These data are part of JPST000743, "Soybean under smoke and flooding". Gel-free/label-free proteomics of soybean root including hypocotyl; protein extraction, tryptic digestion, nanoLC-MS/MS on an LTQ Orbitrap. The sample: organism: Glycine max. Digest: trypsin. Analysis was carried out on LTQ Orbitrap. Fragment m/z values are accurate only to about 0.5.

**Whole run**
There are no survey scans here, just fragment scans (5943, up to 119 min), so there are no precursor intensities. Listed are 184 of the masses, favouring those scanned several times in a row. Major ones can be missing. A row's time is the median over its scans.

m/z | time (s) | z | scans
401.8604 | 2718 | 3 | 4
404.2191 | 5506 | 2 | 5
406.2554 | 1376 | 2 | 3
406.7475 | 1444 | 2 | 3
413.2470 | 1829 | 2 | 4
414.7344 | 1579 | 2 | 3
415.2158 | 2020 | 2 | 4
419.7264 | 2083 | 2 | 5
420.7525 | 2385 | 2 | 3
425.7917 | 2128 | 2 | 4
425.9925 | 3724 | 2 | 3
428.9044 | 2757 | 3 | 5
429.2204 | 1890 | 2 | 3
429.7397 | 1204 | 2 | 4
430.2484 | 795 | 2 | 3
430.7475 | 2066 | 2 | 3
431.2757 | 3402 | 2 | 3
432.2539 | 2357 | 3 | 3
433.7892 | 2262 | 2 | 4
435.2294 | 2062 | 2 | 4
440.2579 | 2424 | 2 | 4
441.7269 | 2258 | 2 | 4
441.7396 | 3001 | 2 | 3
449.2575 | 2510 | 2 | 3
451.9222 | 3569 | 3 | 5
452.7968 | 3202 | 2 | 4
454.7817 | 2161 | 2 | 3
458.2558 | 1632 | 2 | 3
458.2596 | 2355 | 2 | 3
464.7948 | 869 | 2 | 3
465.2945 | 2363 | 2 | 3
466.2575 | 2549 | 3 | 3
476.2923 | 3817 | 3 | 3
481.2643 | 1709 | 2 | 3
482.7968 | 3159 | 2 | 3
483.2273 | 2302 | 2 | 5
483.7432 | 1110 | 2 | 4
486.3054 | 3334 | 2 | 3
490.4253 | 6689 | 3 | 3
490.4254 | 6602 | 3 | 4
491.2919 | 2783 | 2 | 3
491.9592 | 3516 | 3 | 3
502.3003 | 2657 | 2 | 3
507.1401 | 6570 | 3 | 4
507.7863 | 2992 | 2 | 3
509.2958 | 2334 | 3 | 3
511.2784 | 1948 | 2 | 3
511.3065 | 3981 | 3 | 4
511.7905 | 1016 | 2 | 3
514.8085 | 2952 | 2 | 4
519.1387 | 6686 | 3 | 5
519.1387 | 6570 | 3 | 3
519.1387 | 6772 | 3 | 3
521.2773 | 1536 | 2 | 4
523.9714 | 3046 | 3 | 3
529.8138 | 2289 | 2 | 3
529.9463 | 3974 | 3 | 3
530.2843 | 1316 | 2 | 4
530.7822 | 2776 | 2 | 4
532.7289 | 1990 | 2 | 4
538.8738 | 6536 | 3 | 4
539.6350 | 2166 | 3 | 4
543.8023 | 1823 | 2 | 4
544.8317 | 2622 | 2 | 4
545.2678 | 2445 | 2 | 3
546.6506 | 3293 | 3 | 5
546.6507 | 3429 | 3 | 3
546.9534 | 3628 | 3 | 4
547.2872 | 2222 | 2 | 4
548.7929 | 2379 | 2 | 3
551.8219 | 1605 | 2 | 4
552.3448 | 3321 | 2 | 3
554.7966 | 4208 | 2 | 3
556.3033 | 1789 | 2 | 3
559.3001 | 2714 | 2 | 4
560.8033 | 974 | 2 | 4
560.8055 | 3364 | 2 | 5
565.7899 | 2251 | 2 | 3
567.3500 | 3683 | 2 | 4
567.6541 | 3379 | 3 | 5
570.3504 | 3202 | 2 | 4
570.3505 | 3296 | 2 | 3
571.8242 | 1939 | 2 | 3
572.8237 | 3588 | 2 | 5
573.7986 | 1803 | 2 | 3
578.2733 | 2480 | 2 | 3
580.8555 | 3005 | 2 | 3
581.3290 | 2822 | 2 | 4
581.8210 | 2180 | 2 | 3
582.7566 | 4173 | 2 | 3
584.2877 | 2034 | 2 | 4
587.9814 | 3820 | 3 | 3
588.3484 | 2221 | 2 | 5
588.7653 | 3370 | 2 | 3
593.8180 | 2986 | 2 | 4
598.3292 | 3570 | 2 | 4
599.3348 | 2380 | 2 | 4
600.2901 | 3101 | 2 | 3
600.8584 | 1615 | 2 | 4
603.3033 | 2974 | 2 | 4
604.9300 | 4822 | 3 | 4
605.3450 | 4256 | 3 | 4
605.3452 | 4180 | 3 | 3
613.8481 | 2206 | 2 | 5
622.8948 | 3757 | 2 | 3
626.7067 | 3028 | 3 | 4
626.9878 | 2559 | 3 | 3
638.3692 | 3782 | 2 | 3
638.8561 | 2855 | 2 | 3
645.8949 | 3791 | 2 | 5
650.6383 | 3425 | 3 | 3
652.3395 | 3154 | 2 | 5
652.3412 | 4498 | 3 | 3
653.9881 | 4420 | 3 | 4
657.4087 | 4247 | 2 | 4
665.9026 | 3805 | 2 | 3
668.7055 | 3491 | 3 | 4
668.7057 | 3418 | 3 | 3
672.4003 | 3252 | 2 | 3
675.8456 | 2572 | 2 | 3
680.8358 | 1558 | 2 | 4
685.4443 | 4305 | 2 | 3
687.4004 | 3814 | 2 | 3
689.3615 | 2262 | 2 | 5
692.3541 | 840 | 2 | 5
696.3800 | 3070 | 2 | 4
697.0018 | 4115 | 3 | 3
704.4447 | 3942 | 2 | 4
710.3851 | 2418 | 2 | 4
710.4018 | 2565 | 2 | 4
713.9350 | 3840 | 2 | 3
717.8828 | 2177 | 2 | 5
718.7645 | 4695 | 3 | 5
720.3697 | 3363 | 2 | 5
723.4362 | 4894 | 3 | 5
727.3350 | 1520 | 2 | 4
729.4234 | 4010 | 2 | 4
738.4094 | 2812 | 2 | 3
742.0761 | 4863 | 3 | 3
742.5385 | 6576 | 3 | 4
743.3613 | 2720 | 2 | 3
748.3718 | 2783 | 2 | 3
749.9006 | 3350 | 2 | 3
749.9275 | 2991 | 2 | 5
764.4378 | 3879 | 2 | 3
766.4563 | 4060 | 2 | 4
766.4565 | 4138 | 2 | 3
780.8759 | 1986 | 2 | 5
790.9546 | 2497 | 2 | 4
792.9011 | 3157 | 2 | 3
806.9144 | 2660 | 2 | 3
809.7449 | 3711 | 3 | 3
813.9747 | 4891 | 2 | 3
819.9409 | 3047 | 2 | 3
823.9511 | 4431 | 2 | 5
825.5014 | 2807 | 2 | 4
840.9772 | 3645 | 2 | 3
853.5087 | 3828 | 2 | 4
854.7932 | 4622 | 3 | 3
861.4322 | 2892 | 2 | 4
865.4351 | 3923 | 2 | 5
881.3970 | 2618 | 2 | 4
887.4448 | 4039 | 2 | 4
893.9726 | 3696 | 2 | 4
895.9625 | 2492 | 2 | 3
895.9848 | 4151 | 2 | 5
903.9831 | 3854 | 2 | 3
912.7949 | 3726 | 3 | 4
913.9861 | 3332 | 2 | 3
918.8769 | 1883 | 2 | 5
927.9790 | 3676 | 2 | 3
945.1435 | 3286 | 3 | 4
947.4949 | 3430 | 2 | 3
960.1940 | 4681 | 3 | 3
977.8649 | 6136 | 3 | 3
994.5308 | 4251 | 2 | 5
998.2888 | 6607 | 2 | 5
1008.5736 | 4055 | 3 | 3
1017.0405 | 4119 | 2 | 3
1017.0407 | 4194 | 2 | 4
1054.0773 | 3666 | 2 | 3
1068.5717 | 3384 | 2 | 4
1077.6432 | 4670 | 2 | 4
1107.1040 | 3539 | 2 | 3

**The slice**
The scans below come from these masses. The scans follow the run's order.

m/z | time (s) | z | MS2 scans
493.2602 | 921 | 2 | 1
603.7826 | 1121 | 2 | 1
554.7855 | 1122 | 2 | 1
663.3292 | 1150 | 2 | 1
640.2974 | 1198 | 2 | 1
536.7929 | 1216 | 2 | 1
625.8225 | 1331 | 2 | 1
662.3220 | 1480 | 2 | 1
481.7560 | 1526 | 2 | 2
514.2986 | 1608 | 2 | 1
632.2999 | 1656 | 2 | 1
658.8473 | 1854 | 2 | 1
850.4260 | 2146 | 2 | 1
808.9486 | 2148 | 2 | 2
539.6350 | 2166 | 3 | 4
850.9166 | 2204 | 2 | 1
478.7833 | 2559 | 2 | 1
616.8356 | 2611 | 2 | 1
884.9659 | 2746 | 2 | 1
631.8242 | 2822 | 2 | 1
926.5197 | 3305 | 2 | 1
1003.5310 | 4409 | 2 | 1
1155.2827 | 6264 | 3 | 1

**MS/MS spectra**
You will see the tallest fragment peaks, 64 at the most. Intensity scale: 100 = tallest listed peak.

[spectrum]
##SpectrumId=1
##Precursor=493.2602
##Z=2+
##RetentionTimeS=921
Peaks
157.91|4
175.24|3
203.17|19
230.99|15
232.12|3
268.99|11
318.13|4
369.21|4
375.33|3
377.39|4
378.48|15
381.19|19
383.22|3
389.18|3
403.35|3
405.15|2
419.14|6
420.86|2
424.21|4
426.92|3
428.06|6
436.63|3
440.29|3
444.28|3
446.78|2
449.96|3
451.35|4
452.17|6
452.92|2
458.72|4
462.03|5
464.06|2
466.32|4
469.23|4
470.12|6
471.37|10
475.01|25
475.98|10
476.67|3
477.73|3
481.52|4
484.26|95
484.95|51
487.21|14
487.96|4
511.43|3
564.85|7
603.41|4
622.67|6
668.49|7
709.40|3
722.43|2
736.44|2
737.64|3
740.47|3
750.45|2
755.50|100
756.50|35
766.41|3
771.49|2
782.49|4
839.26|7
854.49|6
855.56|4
Fragment matches:
| m/z | ion |
|---|---|
| 383.22 | y_3 |
| 668.49 | y_6 |
| 755.50 | y_7 |
| 378.48 | y_7++ |
| 854.49 | y_8 |
| 230.99 | b_2 |
| 318.13 | b_3 |
| 603.41 | b_6 |
| 740.47 | b_7 |
| 839.26 | b_8 |
| 203.17 | a_2 |
| 484.26 | precursor-H2O++ |
| 756.50 | y_7 iso1 |
Peptide matches:
* MVSGIDHVK	0.99

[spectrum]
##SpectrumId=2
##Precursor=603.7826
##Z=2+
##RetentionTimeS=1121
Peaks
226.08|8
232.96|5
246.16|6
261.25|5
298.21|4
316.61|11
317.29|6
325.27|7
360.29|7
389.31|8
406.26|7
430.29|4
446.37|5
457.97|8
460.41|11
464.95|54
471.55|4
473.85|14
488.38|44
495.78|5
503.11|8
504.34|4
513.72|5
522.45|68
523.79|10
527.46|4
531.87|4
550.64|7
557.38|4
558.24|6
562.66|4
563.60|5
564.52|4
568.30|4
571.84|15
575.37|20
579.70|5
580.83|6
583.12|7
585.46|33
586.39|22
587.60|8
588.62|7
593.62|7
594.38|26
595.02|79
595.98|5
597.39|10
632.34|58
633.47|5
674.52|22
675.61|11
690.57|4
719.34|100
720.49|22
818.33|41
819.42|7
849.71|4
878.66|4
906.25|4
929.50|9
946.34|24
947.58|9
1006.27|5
Fragment matches:
| m/z | ion |
|---|---|
| 246.16 | y_2 |
| 406.26 | y_3 |
| 632.34 | y_5 |
| 316.61 | y_5++ |
| 719.34 | y_6 |
| 360.29 | y_6++ |
| 818.33 | y_7 |
| 946.34 | y_8 |
| 473.85 | y_8++ |
| 522.45 | y_9++ |
| 261.25 | b_2 |
| 488.38 | b_4 |
| 575.37 | b_5 |
| 929.50 | y_8-NH3 |
| 464.95 | y_8-H2O++ |
| 557.38 | b_5-H2O |
| 558.24 | b_5-NH3 |
| 460.41 | a_4 |
| 595.02 | precursor-H2O++ |
| 633.47 | y_5 iso1 |
| 720.49 | y_6 iso1 |
| 819.42 | y_7 iso1 |
Peptide matches:
* YPQVSPEC(+57.02)AR	0.99

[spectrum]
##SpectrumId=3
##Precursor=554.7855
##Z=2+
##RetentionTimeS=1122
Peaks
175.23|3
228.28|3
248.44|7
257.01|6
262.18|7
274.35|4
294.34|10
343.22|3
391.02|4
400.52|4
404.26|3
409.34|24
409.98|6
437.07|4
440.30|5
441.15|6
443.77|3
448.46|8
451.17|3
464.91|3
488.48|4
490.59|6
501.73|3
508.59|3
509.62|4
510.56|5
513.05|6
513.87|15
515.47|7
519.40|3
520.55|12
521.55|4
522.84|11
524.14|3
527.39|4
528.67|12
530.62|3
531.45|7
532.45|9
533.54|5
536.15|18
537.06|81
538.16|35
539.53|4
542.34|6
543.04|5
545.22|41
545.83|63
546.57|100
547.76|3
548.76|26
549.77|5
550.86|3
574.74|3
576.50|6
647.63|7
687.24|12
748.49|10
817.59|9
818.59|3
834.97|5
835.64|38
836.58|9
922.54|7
Fragment matches:
| m/z | ion |
|---|---|
| 248.44 | y_2 |
| 448.46 | y_4 |
| 576.50 | y_5 |
| 647.63 | y_6 |
| 835.64 | y_8 |
| 922.54 | y_9 |
| 274.35 | b_2 |
| 817.59 | y_8-H2O |
| 409.34 | y_8-H2O++ |
| 515.47 | b_5-H2O |
| 748.49 | y_7 or b_7 |
| 545.83 | precursor-H2O++ |
| 836.58 | y_8 iso1 |
Peptide matches:
* WSSTAQSLTK	0.99

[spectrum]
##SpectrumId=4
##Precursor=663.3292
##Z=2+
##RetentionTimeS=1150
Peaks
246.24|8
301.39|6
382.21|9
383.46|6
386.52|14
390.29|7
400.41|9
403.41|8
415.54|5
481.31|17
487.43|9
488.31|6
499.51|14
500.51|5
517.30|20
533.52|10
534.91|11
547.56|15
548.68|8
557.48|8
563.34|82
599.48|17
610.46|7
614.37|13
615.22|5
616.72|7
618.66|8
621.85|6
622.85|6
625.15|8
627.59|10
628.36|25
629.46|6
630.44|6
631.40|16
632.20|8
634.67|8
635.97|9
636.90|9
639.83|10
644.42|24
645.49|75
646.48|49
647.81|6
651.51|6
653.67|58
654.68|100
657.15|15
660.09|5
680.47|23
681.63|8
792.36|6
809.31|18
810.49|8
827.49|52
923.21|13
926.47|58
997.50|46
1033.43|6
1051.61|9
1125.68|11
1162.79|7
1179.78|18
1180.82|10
Fragment matches:
| m/z | ion |
|---|---|
| 403.41 | y_3 |
| 517.30 | y_4 |
| 680.47 | y_5 |
| 827.49 | y_6 |
| 926.47 | y_7 |
| 997.50 | y_8 |
| 534.91 | y_9++ |
| 1125.68 | y_10 |
| 563.34 | y_10++ |
| 400.41 | b_5 |
| 809.31 | b_8 |
| 1051.61 | b_10 |
| 1179.78 | b_11 |
| 382.21 | b_5-H2O |
| 481.31 | b_6-H2O |
| 628.36 | b_7-H2O |
| 1162.79 | b_11-NH3 |
| 301.39 | a_4 |
| 654.68 | precursor-H2O++ |
| 629.46 | b_7-H2O iso1 |
| 681.63 | y_5 iso1 |
| 810.49 | b_8 iso1 |
| 1180.82 | b_11 iso1 |
Peptide matches:
* SLGAAVM(+15.99)YNQQK	0.99

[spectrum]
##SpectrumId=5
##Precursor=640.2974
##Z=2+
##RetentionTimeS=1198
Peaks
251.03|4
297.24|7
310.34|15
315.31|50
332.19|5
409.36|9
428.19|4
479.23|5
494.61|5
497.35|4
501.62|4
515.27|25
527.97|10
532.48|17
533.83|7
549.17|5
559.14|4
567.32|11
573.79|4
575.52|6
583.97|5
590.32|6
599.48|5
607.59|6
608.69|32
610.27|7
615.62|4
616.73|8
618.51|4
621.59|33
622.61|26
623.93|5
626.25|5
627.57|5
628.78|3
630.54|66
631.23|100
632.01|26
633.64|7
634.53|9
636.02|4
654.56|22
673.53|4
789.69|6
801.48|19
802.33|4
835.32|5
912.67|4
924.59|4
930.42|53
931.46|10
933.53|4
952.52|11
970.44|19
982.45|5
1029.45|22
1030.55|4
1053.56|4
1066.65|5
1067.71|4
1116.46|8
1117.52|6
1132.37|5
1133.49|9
Fragment matches:
| m/z | ion |
|---|---|
| 310.34 | y_2 |
| 409.36 | y_3 |
| 567.32 | y_5 |
| 654.56 | y_6 |
| 801.48 | y_7 |
| 930.42 | y_8 |
| 1029.45 | y_9 |
| 515.27 | y_9++ |
| 1116.46 | y_10 |
| 251.03 | b_2 |
| 479.23 | b_4 |
| 626.25 | b_5 |
| 970.44 | b_9 |
| 1133.49 | b_10 |
| 332.19 | b_3-H2O |
| 952.52 | b_9-H2O |
| 631.23 | precursor-H2O++ |
| 802.33 | y_7 iso1 |
| 931.46 | y_8 iso1 |
| 1030.55 | y_9 iso1 |
| 1117.52 | y_10 iso1 |
Peptide matches:
* YSVEM(+15.99)SSAVYK	0.99

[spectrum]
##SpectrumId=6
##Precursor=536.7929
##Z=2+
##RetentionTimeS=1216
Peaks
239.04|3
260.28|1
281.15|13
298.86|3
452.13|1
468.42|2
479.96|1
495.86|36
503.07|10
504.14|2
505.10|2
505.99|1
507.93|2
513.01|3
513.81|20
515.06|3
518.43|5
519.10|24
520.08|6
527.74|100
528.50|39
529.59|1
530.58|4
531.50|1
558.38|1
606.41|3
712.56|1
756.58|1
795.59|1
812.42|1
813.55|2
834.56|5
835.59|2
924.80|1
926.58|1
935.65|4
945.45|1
Fragment matches:
| m/z | ion |
|---|---|
| 834.56 | y_7 |
| 935.65 | y_8 |
| 468.42 | y_8++ |
| 239.04 | b_2 |
| 515.06 | b_4 |
| 527.74 | precursor-H2O++ |
| 835.59 | y_7 iso1 |
Peptide matches:
* HTFEQAVIK	0.95

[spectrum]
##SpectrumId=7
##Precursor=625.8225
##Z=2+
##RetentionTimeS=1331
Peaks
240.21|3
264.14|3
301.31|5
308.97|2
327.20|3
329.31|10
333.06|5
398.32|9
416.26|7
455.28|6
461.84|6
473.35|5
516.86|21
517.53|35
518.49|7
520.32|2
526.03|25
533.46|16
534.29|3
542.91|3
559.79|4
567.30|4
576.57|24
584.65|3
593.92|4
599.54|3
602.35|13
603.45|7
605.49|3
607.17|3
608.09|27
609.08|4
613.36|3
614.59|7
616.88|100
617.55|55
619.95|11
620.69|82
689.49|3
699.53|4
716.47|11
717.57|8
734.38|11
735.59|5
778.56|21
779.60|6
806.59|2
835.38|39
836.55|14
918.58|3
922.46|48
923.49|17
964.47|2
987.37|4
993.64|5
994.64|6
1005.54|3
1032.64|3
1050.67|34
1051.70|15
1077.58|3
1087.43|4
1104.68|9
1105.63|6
Fragment matches:
| m/z | ion |
|---|---|
| 517.53 | y_5 |
| 778.56 | y_7 |
| 835.38 | y_8 |
| 922.46 | y_9 |
| 993.64 | y_10 |
| 1050.67 | y_11 |
| 526.03 | y_11++ |
| 576.57 | y_12++ |
| 329.31 | b_4 |
| 416.26 | b_5 |
| 473.35 | b_6 |
| 620.69 | b_7 |
| 734.38 | b_8 |
| 918.58 | b_10 |
| 1005.54 | b_11 |
| 1104.68 | b_12 |
| 613.36 | y_6-H2O |
| 1032.64 | y_11-H2O |
| 516.86 | y_11-H2O++ |
| 240.21 | b_3-H2O |
| 398.32 | b_5-H2O |
| 455.28 | b_6-H2O |
| 602.35 | b_7-H2O |
| 716.47 | b_8-H2O |
| 301.31 | a_4 |
| 616.88 | precursor-H2O++ |
| 518.49 | y_5 iso1 |
| 779.60 | y_7 iso1 |
| 836.55 | y_8 iso1 |
| 923.49 | y_9 iso1 |
| 1051.70 | y_11 iso1 |
| 1105.63 | b_12 iso1 |
Peptide matches:
* VTGASGFNPSSVK	0.99

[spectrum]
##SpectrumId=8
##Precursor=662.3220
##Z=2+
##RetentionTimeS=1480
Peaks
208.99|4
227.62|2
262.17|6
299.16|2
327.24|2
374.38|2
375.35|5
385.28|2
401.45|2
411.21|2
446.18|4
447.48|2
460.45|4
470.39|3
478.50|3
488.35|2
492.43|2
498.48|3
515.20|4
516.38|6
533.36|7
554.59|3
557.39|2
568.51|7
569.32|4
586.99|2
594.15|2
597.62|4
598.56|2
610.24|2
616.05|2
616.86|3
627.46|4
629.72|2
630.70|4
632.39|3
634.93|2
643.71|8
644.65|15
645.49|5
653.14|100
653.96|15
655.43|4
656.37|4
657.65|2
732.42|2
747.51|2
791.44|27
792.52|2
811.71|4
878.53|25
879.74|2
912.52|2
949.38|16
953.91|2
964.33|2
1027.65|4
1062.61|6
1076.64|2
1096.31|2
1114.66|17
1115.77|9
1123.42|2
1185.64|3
Fragment matches:
| m/z | ion |
|---|---|
| 791.44 | y_7 |
| 878.53 | y_8 |
| 949.38 | y_9 |
| 1062.61 | y_10 |
| 262.17 | b_2 |
| 375.35 | b_3 |
| 446.18 | b_4 |
| 533.36 | b_5 |
| 516.38 | b_5-NH3 |
| 653.14 | precursor-H2O++ |
| 792.52 | y_7 iso1 |
Peptide matches:
* FNIASPTTGC(+57.02)QK	0.99

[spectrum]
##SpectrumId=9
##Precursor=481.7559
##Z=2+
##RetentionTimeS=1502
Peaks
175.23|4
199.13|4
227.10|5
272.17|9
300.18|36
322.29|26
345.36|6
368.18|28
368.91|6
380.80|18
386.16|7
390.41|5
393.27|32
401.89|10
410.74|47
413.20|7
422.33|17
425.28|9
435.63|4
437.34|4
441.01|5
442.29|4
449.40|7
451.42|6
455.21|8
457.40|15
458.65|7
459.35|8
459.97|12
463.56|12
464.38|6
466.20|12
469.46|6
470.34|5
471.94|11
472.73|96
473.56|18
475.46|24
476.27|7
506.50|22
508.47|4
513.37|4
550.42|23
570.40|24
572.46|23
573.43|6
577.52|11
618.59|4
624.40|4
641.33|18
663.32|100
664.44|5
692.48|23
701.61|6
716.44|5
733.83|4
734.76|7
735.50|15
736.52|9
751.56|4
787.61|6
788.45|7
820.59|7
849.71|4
Fragment matches:
| m/z | ion |
|---|---|
| 175.23 | y_1 |
| 322.29 | y_2 |
| 393.27 | y_3 |
| 506.50 | y_4 |
| 577.52 | y_5 |
| 692.48 | y_6 |
| 820.59 | y_7 |
| 410.74 | y_7++ |
| 386.16 | b_4 |
| 457.40 | b_5 |
| 570.40 | b_6 |
| 641.33 | b_7 |
| 788.45 | b_8 |
| 368.18 | b_4-H2O |
| 624.40 | b_7-NH3 |
| 472.73 | precursor-H2O++ |
Peptide matches:
* AAQDALAFR	0.99

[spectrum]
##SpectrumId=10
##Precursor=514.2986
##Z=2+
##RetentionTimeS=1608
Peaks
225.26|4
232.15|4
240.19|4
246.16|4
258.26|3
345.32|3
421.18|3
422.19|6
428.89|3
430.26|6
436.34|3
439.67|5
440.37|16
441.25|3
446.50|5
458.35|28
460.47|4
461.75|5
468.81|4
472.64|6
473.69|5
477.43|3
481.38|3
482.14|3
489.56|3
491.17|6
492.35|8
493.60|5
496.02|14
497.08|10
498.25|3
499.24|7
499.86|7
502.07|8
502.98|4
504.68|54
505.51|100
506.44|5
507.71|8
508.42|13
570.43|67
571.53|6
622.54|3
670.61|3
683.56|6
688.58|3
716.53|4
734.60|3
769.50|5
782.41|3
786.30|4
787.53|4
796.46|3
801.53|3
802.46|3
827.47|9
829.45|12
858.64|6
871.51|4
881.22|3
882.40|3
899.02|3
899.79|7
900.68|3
Fragment matches:
| m/z | ion |
|---|---|
| 232.15 | y_2 |
| 570.43 | y_6 |
| 827.47 | y_9 |
| 258.26 | b_3 |
| 458.35 | b_5 |
| 796.46 | b_9 |
| 240.19 | b_3-H2O |
| 440.37 | b_5-H2O |
| 505.51 | precursor-H2O++ |
| 441.25 | b_5-H2O iso1 |
| 571.53 | y_6 iso1 |
Peptide matches:
* LSGSIPAGIGR	0.99

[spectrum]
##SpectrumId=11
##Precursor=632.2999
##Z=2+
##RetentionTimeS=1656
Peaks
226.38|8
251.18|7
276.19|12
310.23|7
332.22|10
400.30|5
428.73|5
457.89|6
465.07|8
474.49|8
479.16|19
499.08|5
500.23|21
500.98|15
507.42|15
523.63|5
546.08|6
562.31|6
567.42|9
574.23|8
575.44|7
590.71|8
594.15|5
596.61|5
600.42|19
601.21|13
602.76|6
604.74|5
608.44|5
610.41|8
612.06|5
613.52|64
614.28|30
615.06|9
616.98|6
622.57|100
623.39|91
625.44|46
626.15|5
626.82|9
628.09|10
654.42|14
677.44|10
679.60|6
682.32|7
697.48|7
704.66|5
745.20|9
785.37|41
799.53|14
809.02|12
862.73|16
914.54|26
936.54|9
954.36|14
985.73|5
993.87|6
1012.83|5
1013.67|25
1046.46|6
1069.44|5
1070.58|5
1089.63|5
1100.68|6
Against scan 5, the neutral mass is about 16.00 Da lighter. Recurring here: scan 5's b_2, b_4, y_2, y_5 and y_6. Shifted by that mass: that scan's b_5 to 610.41, b_9 to 954.36, y_7 to 785.37, y_8 to 914.54, y_9 to 1013.67.
Fragment matches:
| m/z | ion |
|---|---|
| 310.23 | y_2 |
| 567.42 | y_5 |
| 654.42 | y_6 |
| 785.37 | y_7 |
| 914.54 | y_8 |
| 457.89 | y_8++ |
| 1013.67 | y_9 |
| 507.42 | y_9++ |
| 1100.68 | y_10 |
| 251.18 | b_2 |
| 479.16 | b_4 |
| 610.41 | b_5 |
| 697.48 | b_6 |
| 954.36 | b_9 |
| 332.22 | b_3-H2O |
| 936.54 | b_9-H2O |
| 1089.63 | a_10 |
Peptide matches:
* YSVEMSSAVYK	0.99

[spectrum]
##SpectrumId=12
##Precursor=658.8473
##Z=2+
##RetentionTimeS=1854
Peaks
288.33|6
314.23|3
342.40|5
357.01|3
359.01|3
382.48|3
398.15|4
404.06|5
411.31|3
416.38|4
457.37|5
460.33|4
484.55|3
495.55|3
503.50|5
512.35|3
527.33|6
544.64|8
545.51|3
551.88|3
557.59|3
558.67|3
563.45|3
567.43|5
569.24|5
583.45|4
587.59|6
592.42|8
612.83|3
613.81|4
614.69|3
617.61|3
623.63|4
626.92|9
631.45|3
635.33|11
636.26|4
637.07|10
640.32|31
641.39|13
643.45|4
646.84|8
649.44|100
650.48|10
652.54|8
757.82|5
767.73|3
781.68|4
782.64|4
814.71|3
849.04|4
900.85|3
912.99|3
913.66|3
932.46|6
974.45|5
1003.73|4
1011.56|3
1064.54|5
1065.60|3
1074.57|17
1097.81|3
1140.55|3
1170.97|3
Fragment matches:
| m/z | ion |
|---|---|
| 404.06 | y_4 |
| 932.46 | y_9 |
| 1074.57 | y_11 |
| 314.23 | b_3 |
| 913.66 | b_9 |
| 527.33 | b_5-H2O |
| 640.32 | b_6-H2O |
| 649.44 | precursor-H2O++ |
| 641.39 | b_6-H2O iso1 |
Peptide matches:
* LEAAC(+57.02)IGVVEAGK	0.98

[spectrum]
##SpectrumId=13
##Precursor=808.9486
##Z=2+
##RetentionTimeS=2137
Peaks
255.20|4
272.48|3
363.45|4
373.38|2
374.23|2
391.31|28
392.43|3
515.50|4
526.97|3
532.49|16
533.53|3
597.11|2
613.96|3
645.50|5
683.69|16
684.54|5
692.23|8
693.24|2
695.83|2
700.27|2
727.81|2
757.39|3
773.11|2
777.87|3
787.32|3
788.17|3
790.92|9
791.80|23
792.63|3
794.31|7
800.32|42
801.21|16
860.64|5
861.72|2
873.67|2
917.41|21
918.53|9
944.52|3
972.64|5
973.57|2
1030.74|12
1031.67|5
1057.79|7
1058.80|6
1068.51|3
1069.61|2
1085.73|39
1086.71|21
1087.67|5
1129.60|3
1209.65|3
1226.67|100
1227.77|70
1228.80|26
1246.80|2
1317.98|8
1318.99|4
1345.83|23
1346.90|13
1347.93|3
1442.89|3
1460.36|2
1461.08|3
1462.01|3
Fragment matches:
| m/z | ion |
|---|---|
| 532.49 | y_4 |
| 645.50 | y_5 |
| 860.64 | y_8 |
| 917.41 | y_9 |
| 1030.74 | y_10 |
| 1226.67 | y_12 |
| 613.96 | y_12++ |
| 692.23 | y_13++ |
| 391.31 | b_3 |
| 757.39 | b_7 |
| 972.64 | b_10 |
| 1085.73 | b_11 |
| 1345.83 | b_13 |
| 1442.89 | b_14 |
| 255.20 | y_2-NH3 |
| 373.38 | b_3-H2O |
| 363.45 | a_3 |
| 873.67 | a_9 |
| 1057.79 | a_11 |
| 800.32 | precursor-H2O++ |
| 392.43 | b_3 iso1 |
| 533.53 | y_4 iso1 |
| 861.72 | y_8 iso1 |
| 918.53 | y_9 iso1 |
| 973.57 | b_10 iso1 |
| 1031.67 | y_10 iso1 |
| 1086.71 | b_11 iso1 |
| 1227.77 | y_12 iso1 |
| 1346.90 | b_13 iso1 |
Peptide matches:
* YARPVLGGSALPYPR	0.99

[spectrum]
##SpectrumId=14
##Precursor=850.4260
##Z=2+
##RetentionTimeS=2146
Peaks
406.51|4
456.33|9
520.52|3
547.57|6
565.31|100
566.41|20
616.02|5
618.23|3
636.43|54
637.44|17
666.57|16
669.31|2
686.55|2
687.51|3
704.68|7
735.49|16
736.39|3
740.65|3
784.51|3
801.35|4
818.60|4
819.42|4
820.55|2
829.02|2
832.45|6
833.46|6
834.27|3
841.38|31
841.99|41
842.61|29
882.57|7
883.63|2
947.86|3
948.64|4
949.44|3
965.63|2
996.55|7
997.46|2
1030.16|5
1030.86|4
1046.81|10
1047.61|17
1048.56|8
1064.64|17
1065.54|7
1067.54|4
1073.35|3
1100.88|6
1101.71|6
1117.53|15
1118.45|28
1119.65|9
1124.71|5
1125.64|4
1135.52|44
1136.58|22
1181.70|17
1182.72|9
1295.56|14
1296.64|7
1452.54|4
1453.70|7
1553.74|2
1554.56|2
Fragment matches:
| m/z | ion |
|---|---|
| 565.31 | y_5 |
| 636.43 | y_6 |
| 735.49 | y_7 |
| 882.57 | y_8 |
| 996.55 | y_9 |
| 1067.54 | y_10 |
| 1124.71 | y_11 |
| 1181.70 | y_12 |
| 1295.56 | y_13 |
| 740.65 | y_15++ |
| 818.60 | b_9 |
| 965.63 | b_10 |
| 1064.64 | b_11 |
| 1135.52 | b_12 |
| 1553.74 | b_16 |
| 686.55 | b_8-H2O |
| 687.51 | b_8-NH3 |
| 801.35 | b_9-NH3 |
| 948.64 | b_10-NH3 |
| 1047.61 | b_11-NH3 |
| 1117.53 | b_12-H2O |
| 841.38 | precursor-H2O++ |
| 566.41 | y_5 iso1 |
| 637.44 | y_6 iso1 |
| 736.39 | y_7 iso1 |
| 883.63 | y_8 iso1 |
| 997.46 | y_9 iso1 |
| 1048.56 | b_11-NH3 iso1 |
| 1065.54 | b_11 iso1 |
| 1125.64 | y_11 iso1 |
| 1136.58 | b_12 iso1 |
| 1182.72 | y_12 iso1 |
| 1296.64 | y_13 iso1 |
| 1554.56 | b_16 iso1 |
Peptide matches:
* YGALNGGANFVAPGYTK	0.99

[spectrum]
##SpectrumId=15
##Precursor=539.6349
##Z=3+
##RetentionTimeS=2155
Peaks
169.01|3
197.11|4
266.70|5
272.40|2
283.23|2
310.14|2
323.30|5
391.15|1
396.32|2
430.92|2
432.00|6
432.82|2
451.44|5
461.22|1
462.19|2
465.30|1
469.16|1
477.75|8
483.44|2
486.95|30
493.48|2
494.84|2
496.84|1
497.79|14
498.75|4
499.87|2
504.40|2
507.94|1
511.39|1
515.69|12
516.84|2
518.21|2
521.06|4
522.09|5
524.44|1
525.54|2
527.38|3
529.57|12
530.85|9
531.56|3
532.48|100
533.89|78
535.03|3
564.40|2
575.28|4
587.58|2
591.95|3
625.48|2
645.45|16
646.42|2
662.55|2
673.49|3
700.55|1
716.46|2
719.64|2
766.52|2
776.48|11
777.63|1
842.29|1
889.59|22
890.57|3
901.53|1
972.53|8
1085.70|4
Same neutral mass as scan 13, at another charge and at about the same time. Recurring here: scan 13's b_10, b_11, y_4 and y_5.
Fragment matches:
| m/z | ion |
|---|---|
| 532.48 | y_4 |
| 266.70 | y_4++ |
| 645.45 | y_5 |
| 323.30 | y_5++ |
| 515.69 | y_10++ |
| 451.44 | b_9++ |
| 972.53 | b_10 |
| 486.95 | b_10++ |
| 1085.70 | b_11 |
| 591.95 | b_12++ |
| 673.49 | b_13++ |
| 533.89 | precursor-H2O+++ |
| 646.42 | y_5 iso1 |
Peptide matches:
* YARPVLGGSALPYPR	0.99

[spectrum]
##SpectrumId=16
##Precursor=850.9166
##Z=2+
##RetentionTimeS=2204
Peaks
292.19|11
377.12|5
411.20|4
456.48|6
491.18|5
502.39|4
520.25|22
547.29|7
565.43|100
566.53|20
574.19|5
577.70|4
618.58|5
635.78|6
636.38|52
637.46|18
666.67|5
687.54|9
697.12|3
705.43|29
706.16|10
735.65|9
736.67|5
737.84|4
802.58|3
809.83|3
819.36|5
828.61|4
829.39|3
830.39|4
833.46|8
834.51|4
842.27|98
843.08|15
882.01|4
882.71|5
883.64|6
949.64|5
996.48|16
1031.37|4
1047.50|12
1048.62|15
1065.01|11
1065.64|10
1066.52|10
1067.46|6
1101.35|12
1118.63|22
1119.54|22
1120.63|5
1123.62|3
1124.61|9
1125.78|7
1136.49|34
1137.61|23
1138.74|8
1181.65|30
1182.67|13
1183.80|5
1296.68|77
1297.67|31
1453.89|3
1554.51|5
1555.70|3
Against scan 14, this peptide measures about 0.98 Da heavier. Recurring here: scan 14's y_5, y_6, y_7, y_8, y_9, y_11 and y_12.
Fragment matches:
| m/z | ion |
|---|---|
| 411.20 | y_3 |
| 565.43 | y_5 |
| 636.38 | y_6 |
| 735.65 | y_7 |
| 882.71 | y_8 |
| 996.48 | y_9 |
| 1124.61 | y_11 |
| 1181.65 | y_12 |
| 1296.68 | y_13 |
| 292.19 | b_3 |
| 520.25 | b_5 |
| 705.43 | b_8 |
| 819.36 | b_9 |
| 1065.64 | b_11 |
| 1136.49 | b_12 |
| 1453.89 | b_15 |
| 547.29 | y_5-H2O |
| 502.39 | b_5-H2O |
| 687.54 | b_8-H2O |
| 802.58 | b_9-NH3 |
| 949.64 | b_10-NH3 |
| 1047.50 | b_11-H2O |
| 1048.62 | b_11-NH3 |
| 1118.63 | b_12-H2O |
| 377.12 | a_4 |
| 842.27 | precursor-H2O++ |
| 566.53 | y_5 iso1 |
| 637.46 | y_6 iso1 |
| 736.67 | y_7 iso1 |
| 1125.78 | y_11 iso1 |
| 1137.61 | b_12 iso1 |
| 1182.67 | y_12 iso1 |
| 1297.67 | y_13 iso1 |
Peptide matches:
* YGALN(+0.98)GGANFVAPGYTK	0.99

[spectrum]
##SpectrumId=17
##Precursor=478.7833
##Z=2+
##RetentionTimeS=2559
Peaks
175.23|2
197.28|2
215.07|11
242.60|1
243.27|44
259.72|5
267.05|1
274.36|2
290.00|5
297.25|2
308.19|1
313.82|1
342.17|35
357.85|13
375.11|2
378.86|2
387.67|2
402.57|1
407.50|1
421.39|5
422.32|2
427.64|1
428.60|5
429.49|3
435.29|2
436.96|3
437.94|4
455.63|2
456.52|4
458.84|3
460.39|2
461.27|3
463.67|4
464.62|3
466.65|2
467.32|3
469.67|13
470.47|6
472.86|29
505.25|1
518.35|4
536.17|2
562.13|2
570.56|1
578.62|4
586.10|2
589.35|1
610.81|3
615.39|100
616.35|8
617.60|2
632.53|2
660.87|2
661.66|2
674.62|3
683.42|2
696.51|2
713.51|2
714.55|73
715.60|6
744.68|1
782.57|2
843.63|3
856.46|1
Fragment matches:
| m/z | ion |
|---|---|
| 175.23 | y_1 |
| 274.36 | y_2 |
| 518.35 | y_4 |
| 259.72 | y_4++ |
| 615.39 | y_5 |
| 714.55 | y_6 |
| 357.85 | y_6++ |
| 843.63 | y_7 |
| 243.27 | b_2 |
| 342.17 | b_3 |
| 683.42 | b_6 |
| 421.39 | b_4-H2O |
| 215.07 | a_2 |
| 469.67 | precursor-H2O++ |
| 616.35 | y_5 iso1 |
| 715.60 | y_6 iso1 |
Peptide matches:
* IEVPMLVR	0.99

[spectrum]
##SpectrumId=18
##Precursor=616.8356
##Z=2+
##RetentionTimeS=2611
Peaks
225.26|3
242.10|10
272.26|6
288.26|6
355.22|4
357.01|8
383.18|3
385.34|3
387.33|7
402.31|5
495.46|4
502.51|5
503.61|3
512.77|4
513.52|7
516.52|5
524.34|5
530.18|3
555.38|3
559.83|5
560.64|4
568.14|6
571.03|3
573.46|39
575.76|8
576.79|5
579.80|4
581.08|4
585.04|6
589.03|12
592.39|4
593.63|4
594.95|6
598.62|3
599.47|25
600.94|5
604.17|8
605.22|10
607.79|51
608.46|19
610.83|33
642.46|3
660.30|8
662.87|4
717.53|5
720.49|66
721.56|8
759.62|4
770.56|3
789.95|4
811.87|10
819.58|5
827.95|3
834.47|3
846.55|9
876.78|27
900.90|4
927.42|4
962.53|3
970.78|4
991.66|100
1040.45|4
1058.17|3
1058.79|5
Fragment matches:
| m/z | ion |
|---|---|
| 288.26 | y_2 |
| 387.33 | y_3 |
| 516.52 | y_4 |
| 573.46 | y_5 |
| 720.49 | y_6 |
| 819.58 | y_7 |
| 876.78 | y_8 |
| 991.66 | y_9 |
| 242.10 | b_2 |
| 513.52 | b_5 |
| 660.30 | b_6 |
| 717.53 | b_7 |
| 846.55 | b_8 |
| 1058.79 | b_10 |
| 555.38 | y_5-H2O |
| 225.26 | b_2-NH3 |
| 495.46 | b_5-H2O |
| 642.46 | b_6-H2O |
| 607.79 | precursor-H2O++ |
| 721.56 | y_6 iso1 |
Peptide matches:
* LQDGVFGEVLR	0.99

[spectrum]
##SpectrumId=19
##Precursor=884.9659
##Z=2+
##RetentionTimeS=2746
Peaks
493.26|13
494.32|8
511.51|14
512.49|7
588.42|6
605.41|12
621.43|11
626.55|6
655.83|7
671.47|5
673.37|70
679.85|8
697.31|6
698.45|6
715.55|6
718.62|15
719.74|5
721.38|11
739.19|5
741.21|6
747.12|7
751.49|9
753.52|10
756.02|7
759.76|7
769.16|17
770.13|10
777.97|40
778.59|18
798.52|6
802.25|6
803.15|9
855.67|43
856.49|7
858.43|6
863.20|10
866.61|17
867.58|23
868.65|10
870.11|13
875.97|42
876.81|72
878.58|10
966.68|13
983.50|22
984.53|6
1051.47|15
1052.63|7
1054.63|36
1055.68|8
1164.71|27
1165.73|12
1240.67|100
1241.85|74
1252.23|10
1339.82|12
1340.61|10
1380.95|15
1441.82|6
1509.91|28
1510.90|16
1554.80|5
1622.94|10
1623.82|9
Fragment matches:
| m/z | ion |
|---|---|
| 605.41 | y_5 |
| 718.62 | y_6 |
| 855.67 | y_7 |
| 983.50 | y_8 |
| 1054.63 | y_9 |
| 1240.67 | y_10 |
| 1339.82 | y_11 |
| 1554.80 | y_13 |
| 777.97 | y_13++ |
| 715.55 | b_6 |
| 1051.47 | b_9 |
| 1164.71 | b_10 |
| 626.55 | b_11++ |
| 1380.95 | b_12 |
| 1509.91 | b_13 |
| 1622.94 | b_14 |
| 588.42 | y_5-NH3 |
| 966.68 | y_8-NH3 |
| 511.51 | b_5-H2O |
| 697.31 | b_6-H2O |
| 698.45 | b_6-NH3 |
| 875.97 | precursor-H2O++ |
| 719.74 | y_6 iso1 |
| 856.49 | y_7 iso1 |
| 984.53 | y_8 iso1 |
| 1052.63 | b_9 iso1 |
| 1055.68 | y_9 iso1 |
| 1165.73 | b_10 iso1 |
| 1241.85 | y_10 iso1 |
| 1510.90 | b_13 iso1 |
| 1623.82 | b_14 iso1 |
Peptide matches:
* TLNTVWAQHLSEELK	0.99

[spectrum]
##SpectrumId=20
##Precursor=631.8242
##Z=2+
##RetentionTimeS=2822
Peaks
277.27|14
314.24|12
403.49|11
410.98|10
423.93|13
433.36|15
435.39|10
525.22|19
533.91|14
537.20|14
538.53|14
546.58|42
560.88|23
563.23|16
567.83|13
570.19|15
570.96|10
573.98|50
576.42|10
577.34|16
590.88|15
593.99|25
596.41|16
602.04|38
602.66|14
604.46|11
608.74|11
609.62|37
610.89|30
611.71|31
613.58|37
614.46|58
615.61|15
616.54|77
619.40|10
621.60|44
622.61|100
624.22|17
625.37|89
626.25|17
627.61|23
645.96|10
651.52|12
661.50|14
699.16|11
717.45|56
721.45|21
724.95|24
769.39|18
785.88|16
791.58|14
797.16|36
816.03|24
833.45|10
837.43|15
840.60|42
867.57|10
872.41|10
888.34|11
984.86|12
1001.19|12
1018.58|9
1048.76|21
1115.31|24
Fragment matches:
| m/z | ion |
|---|---|
| 717.45 | y_6 |
| 1048.76 | y_9 |
| 433.36 | b_4 |
| 546.58 | b_5 |
| 661.50 | b_6 |
| 622.61 | precursor-H2O++ |
Peptide matches:
* ITAFLDPDGWK	0.25

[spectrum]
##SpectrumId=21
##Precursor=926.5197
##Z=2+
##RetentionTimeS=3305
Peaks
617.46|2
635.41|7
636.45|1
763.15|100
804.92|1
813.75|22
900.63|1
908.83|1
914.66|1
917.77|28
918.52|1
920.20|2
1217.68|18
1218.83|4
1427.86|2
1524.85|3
Fragment matches:
| m/z | ion |
|---|---|
| 1217.68 | y_11 |
| 1524.85 | y_14 |
| 763.15 | y_14++ |
| 813.75 | y_15++ |
| 635.41 | b_6 |
| 617.46 | b_6-H2O |
| 917.77 | precursor-H2O++ |
| 636.45 | b_6 iso1 |
| 1218.83 | y_11 iso1 |
Peptide matches:
* LLTPPIPENYLGNALAR	0.90

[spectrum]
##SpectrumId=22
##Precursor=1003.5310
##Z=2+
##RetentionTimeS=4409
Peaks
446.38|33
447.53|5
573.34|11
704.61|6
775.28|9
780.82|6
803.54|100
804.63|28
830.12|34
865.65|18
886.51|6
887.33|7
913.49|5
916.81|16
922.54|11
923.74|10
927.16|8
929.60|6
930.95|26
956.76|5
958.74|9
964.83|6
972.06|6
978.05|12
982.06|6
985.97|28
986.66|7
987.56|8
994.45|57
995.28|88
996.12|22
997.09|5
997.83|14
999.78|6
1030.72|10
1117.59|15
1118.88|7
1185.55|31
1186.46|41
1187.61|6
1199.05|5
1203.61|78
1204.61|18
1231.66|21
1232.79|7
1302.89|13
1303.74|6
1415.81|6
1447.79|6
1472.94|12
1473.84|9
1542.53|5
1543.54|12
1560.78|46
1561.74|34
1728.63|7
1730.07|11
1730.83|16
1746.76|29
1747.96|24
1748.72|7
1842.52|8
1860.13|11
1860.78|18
Fragment matches:
| m/z | ion |
|---|---|
| 446.38 | y_3 |
| 803.54 | y_6 |
| 916.81 | y_7 |
| 1030.72 | y_8 |
| 1117.59 | y_9 |
| 1231.66 | y_10 |
| 1302.89 | y_11 |
| 1415.81 | y_12 |
| 1472.94 | y_13 |
| 830.12 | y_14++ |
| 1730.07 | y_15 |
| 865.65 | y_15++ |
| 704.61 | b_6 |
| 775.28 | b_7 |
| 1203.61 | b_11 |
| 1447.79 | b_13 |
| 1560.78 | b_14 |
| 1746.76 | b_15 |
| 1860.13 | b_16 |
| 573.34 | b_5-H2O |
| 1185.55 | b_11-H2O |
| 994.45 | precursor-H2O++ |
| 447.53 | y_3 iso1 |
| 804.63 | y_6 iso1 |
| 1204.61 | b_11 iso1 |
| 1232.79 | y_10 iso1 |
| 1303.74 | y_11 iso1 |
| 1473.84 | y_13 iso1 |
| 1561.74 | b_14 iso1 |
| 1747.96 | b_15 iso1 |
Peptide matches:
* EFAWGLANSNLPFLWIK	0.99

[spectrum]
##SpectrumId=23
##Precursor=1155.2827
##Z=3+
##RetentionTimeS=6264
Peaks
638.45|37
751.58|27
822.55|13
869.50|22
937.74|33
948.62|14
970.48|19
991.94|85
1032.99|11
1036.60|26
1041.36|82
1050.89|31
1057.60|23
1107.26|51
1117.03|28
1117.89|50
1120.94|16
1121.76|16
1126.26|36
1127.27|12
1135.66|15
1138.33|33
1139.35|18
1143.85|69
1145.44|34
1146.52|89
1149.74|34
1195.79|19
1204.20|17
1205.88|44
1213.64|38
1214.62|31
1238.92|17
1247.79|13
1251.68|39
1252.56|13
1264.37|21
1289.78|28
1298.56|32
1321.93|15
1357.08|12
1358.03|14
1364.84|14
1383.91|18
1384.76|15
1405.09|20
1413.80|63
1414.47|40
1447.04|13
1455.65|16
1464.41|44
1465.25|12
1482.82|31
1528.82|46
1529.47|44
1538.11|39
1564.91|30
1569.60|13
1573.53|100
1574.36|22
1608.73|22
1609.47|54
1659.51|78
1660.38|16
Fragment matches:
| m/z | ion |
|---|---|
| 638.45 | y_6 |
| 751.58 | y_7 |
| 822.55 | y_8 |
| 937.74 | y_9 |
| 1036.60 | y_10 |
| 1251.68 | y_13 |
| 1364.84 | y_14 |
| 991.94 | y_20++ |
| 1041.36 | y_21++ |
| 1126.26 | y_23++ |
| 1204.20 | y_25++ |
| 1247.79 | y_26++ |
| 1298.56 | y_27++ |
| 1569.60 | y_32++ |
| 869.50 | b_8 |
| 970.48 | b_9 |
| 1057.60 | b_10 |
| 1213.64 | b_12 |
| 1383.91 | b_14 |
| 1482.82 | b_15 |
| 948.62 | b_19++ |
| 1050.89 | b_21++ |
| 1107.26 | b_22++ |
| 1135.66 | b_23++ |
| 1264.37 | b_26++ |
| 1321.93 | b_27++ |
| 1357.08 | b_28++ |
| 1413.80 | b_29++ |
| 1464.41 | b_30++ |
| 1538.11 | b_31++ |
| 1573.53 | b_32++ |
| 1608.73 | b_33++ |
| 1659.51 | b_34++ |
| 1238.92 | y_26-H2O++ |
| 1205.88 | b_25-H2O++ |
| 1528.82 | b_31-H2O++ |
| 1455.65 | y_30++ or b_30-H2O++ |
| 1252.56 | y_13 iso1 |
| 1384.76 | b_14 iso1 |
Peptide matches:
* NVLDINSITSVGGIVDQGLGFIGSAVDALTFAATK	0.90

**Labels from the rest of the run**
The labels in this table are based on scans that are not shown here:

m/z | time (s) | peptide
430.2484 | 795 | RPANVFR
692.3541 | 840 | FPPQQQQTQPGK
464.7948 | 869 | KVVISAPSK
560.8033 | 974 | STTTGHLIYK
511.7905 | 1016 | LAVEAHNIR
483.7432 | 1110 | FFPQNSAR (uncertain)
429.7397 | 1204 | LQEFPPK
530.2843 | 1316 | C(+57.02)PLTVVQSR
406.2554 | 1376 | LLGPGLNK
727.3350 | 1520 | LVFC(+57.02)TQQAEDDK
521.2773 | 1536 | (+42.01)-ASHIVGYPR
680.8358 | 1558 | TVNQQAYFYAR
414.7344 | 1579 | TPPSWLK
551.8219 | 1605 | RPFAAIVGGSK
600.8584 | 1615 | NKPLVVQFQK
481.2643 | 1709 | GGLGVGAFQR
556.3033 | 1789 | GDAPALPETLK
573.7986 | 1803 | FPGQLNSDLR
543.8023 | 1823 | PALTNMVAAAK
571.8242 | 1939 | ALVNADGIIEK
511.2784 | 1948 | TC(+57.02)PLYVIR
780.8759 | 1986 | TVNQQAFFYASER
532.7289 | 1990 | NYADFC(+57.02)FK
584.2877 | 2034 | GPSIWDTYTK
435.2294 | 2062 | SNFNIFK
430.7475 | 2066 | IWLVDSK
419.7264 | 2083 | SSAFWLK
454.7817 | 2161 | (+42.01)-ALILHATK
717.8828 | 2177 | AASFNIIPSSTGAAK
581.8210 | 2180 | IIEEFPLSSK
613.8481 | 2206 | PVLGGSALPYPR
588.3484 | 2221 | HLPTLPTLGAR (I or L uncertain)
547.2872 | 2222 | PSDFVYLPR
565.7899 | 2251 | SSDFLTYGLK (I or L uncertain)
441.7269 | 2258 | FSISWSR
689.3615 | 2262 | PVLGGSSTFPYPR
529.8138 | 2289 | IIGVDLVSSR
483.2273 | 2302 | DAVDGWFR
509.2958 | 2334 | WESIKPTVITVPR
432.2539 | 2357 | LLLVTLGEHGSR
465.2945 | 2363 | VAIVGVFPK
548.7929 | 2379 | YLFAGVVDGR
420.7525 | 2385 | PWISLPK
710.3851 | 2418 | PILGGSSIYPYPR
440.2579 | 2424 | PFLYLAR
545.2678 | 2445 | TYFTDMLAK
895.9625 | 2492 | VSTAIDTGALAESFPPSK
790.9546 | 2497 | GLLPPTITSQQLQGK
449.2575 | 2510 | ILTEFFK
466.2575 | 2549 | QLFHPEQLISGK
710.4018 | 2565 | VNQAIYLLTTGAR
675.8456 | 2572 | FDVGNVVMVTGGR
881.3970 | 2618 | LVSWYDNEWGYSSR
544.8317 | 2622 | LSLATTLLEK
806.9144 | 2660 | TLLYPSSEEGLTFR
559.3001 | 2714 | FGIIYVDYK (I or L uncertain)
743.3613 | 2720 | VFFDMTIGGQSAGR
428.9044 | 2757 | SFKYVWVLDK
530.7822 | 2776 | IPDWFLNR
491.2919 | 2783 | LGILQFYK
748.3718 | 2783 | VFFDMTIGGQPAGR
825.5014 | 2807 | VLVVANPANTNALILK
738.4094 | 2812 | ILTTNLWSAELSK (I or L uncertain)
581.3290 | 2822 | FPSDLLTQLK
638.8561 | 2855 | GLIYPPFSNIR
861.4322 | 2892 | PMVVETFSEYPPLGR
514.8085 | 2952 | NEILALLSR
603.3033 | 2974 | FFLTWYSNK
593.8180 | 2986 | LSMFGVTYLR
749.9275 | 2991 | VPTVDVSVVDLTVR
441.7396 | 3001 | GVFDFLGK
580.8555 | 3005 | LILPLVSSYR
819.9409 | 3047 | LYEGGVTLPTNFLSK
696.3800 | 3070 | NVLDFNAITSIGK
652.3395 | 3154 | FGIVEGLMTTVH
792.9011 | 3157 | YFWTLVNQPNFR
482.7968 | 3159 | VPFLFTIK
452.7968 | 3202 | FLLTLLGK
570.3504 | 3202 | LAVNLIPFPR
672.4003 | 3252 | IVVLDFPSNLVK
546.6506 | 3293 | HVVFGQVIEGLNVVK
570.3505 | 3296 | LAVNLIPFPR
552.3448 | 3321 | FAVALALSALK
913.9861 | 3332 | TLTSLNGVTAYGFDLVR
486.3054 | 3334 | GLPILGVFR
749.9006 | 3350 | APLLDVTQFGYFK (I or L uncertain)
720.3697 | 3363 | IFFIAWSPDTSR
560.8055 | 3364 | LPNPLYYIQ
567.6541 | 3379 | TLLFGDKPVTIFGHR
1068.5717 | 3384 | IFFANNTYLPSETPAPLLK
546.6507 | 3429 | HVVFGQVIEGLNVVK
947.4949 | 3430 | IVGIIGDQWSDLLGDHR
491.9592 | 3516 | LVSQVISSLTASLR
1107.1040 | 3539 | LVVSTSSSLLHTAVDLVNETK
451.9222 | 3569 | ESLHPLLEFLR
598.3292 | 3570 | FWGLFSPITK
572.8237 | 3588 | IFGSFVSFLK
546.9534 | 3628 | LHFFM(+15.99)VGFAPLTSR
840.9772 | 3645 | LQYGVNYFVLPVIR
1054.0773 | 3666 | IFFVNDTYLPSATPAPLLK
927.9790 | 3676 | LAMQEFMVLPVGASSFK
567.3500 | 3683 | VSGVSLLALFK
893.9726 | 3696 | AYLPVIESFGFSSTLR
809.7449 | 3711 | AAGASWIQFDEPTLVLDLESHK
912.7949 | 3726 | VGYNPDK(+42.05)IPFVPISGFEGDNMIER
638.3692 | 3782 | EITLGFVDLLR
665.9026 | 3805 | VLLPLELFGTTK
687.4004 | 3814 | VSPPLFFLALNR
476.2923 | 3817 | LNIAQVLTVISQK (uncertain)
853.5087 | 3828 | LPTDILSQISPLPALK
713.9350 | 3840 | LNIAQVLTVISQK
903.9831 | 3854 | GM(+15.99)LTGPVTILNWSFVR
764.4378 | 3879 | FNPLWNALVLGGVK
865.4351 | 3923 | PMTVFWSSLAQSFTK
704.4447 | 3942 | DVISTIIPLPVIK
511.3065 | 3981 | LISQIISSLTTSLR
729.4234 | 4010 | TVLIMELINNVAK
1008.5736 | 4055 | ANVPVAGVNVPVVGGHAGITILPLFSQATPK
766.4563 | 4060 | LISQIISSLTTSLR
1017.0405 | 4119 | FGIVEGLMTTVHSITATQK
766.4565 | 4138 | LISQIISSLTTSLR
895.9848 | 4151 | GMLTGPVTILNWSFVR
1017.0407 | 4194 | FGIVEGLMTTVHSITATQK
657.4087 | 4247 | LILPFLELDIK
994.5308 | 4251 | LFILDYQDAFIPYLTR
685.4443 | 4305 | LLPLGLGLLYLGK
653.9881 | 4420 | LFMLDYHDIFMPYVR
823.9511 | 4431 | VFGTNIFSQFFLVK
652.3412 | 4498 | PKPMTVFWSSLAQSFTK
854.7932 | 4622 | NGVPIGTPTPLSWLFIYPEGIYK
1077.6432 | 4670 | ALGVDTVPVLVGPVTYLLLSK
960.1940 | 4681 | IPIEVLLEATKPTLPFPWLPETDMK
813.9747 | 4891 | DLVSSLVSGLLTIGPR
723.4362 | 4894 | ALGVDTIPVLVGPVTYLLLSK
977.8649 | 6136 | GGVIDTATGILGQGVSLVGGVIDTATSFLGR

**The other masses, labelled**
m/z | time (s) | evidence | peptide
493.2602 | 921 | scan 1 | MVSGIDHVK
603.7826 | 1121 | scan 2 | YPQVSPEC(+57.02)AR
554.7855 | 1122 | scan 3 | WSSTAQSLTK
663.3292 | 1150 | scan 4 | SLGAAVM(+15.99)YNQQK
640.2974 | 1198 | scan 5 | YSVEM(+15.99)SSAVYK
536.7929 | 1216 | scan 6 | HTFEQAVIK
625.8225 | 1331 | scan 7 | VTGASGFNPSSVK
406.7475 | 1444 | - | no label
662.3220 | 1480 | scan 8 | FNIASPTTGC(+57.02)QK
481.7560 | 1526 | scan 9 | AAQDALAFR
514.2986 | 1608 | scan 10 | LSGSIPAGIGR
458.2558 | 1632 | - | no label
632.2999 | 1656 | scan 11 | YSVEMSSAVYK
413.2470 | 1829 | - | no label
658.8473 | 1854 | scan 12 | LEAAC(+57.02)IGVVEAGK
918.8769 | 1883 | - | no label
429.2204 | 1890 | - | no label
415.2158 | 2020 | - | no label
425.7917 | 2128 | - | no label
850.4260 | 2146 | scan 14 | YGALNGGANFVAPGYTK
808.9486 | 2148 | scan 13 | YARPVLGGSALPYPR
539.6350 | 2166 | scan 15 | YARPVLGGSALPYPR
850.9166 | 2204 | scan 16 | YGALN(+0.98)GGANFVAPGYTK
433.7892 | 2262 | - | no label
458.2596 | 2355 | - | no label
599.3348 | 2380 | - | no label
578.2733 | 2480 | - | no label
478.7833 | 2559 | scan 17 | IEVPMLVR
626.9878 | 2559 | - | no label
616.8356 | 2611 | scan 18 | LQDGVFGEVLR
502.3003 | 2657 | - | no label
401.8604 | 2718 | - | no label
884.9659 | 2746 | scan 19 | TLNTVWAQHLSEELK
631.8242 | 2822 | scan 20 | ITAFLDPDGWK (only a guess)
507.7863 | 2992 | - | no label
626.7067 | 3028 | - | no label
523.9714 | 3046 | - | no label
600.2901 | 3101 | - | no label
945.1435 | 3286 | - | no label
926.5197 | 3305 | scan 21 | LLTPPIPENYLGNALAR
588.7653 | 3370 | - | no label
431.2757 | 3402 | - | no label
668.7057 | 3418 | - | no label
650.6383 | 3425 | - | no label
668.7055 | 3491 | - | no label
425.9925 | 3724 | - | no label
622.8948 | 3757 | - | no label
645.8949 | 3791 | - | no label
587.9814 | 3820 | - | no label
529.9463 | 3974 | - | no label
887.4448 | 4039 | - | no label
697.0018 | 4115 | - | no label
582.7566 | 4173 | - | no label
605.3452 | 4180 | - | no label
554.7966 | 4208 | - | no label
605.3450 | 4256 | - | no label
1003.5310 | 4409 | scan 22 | EFAWGLANSNLPFLWIK
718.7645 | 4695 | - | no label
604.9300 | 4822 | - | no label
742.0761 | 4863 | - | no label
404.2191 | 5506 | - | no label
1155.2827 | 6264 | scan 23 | NVLDINSITSVGGIVDQGLGFIGSAVDALTFAATK
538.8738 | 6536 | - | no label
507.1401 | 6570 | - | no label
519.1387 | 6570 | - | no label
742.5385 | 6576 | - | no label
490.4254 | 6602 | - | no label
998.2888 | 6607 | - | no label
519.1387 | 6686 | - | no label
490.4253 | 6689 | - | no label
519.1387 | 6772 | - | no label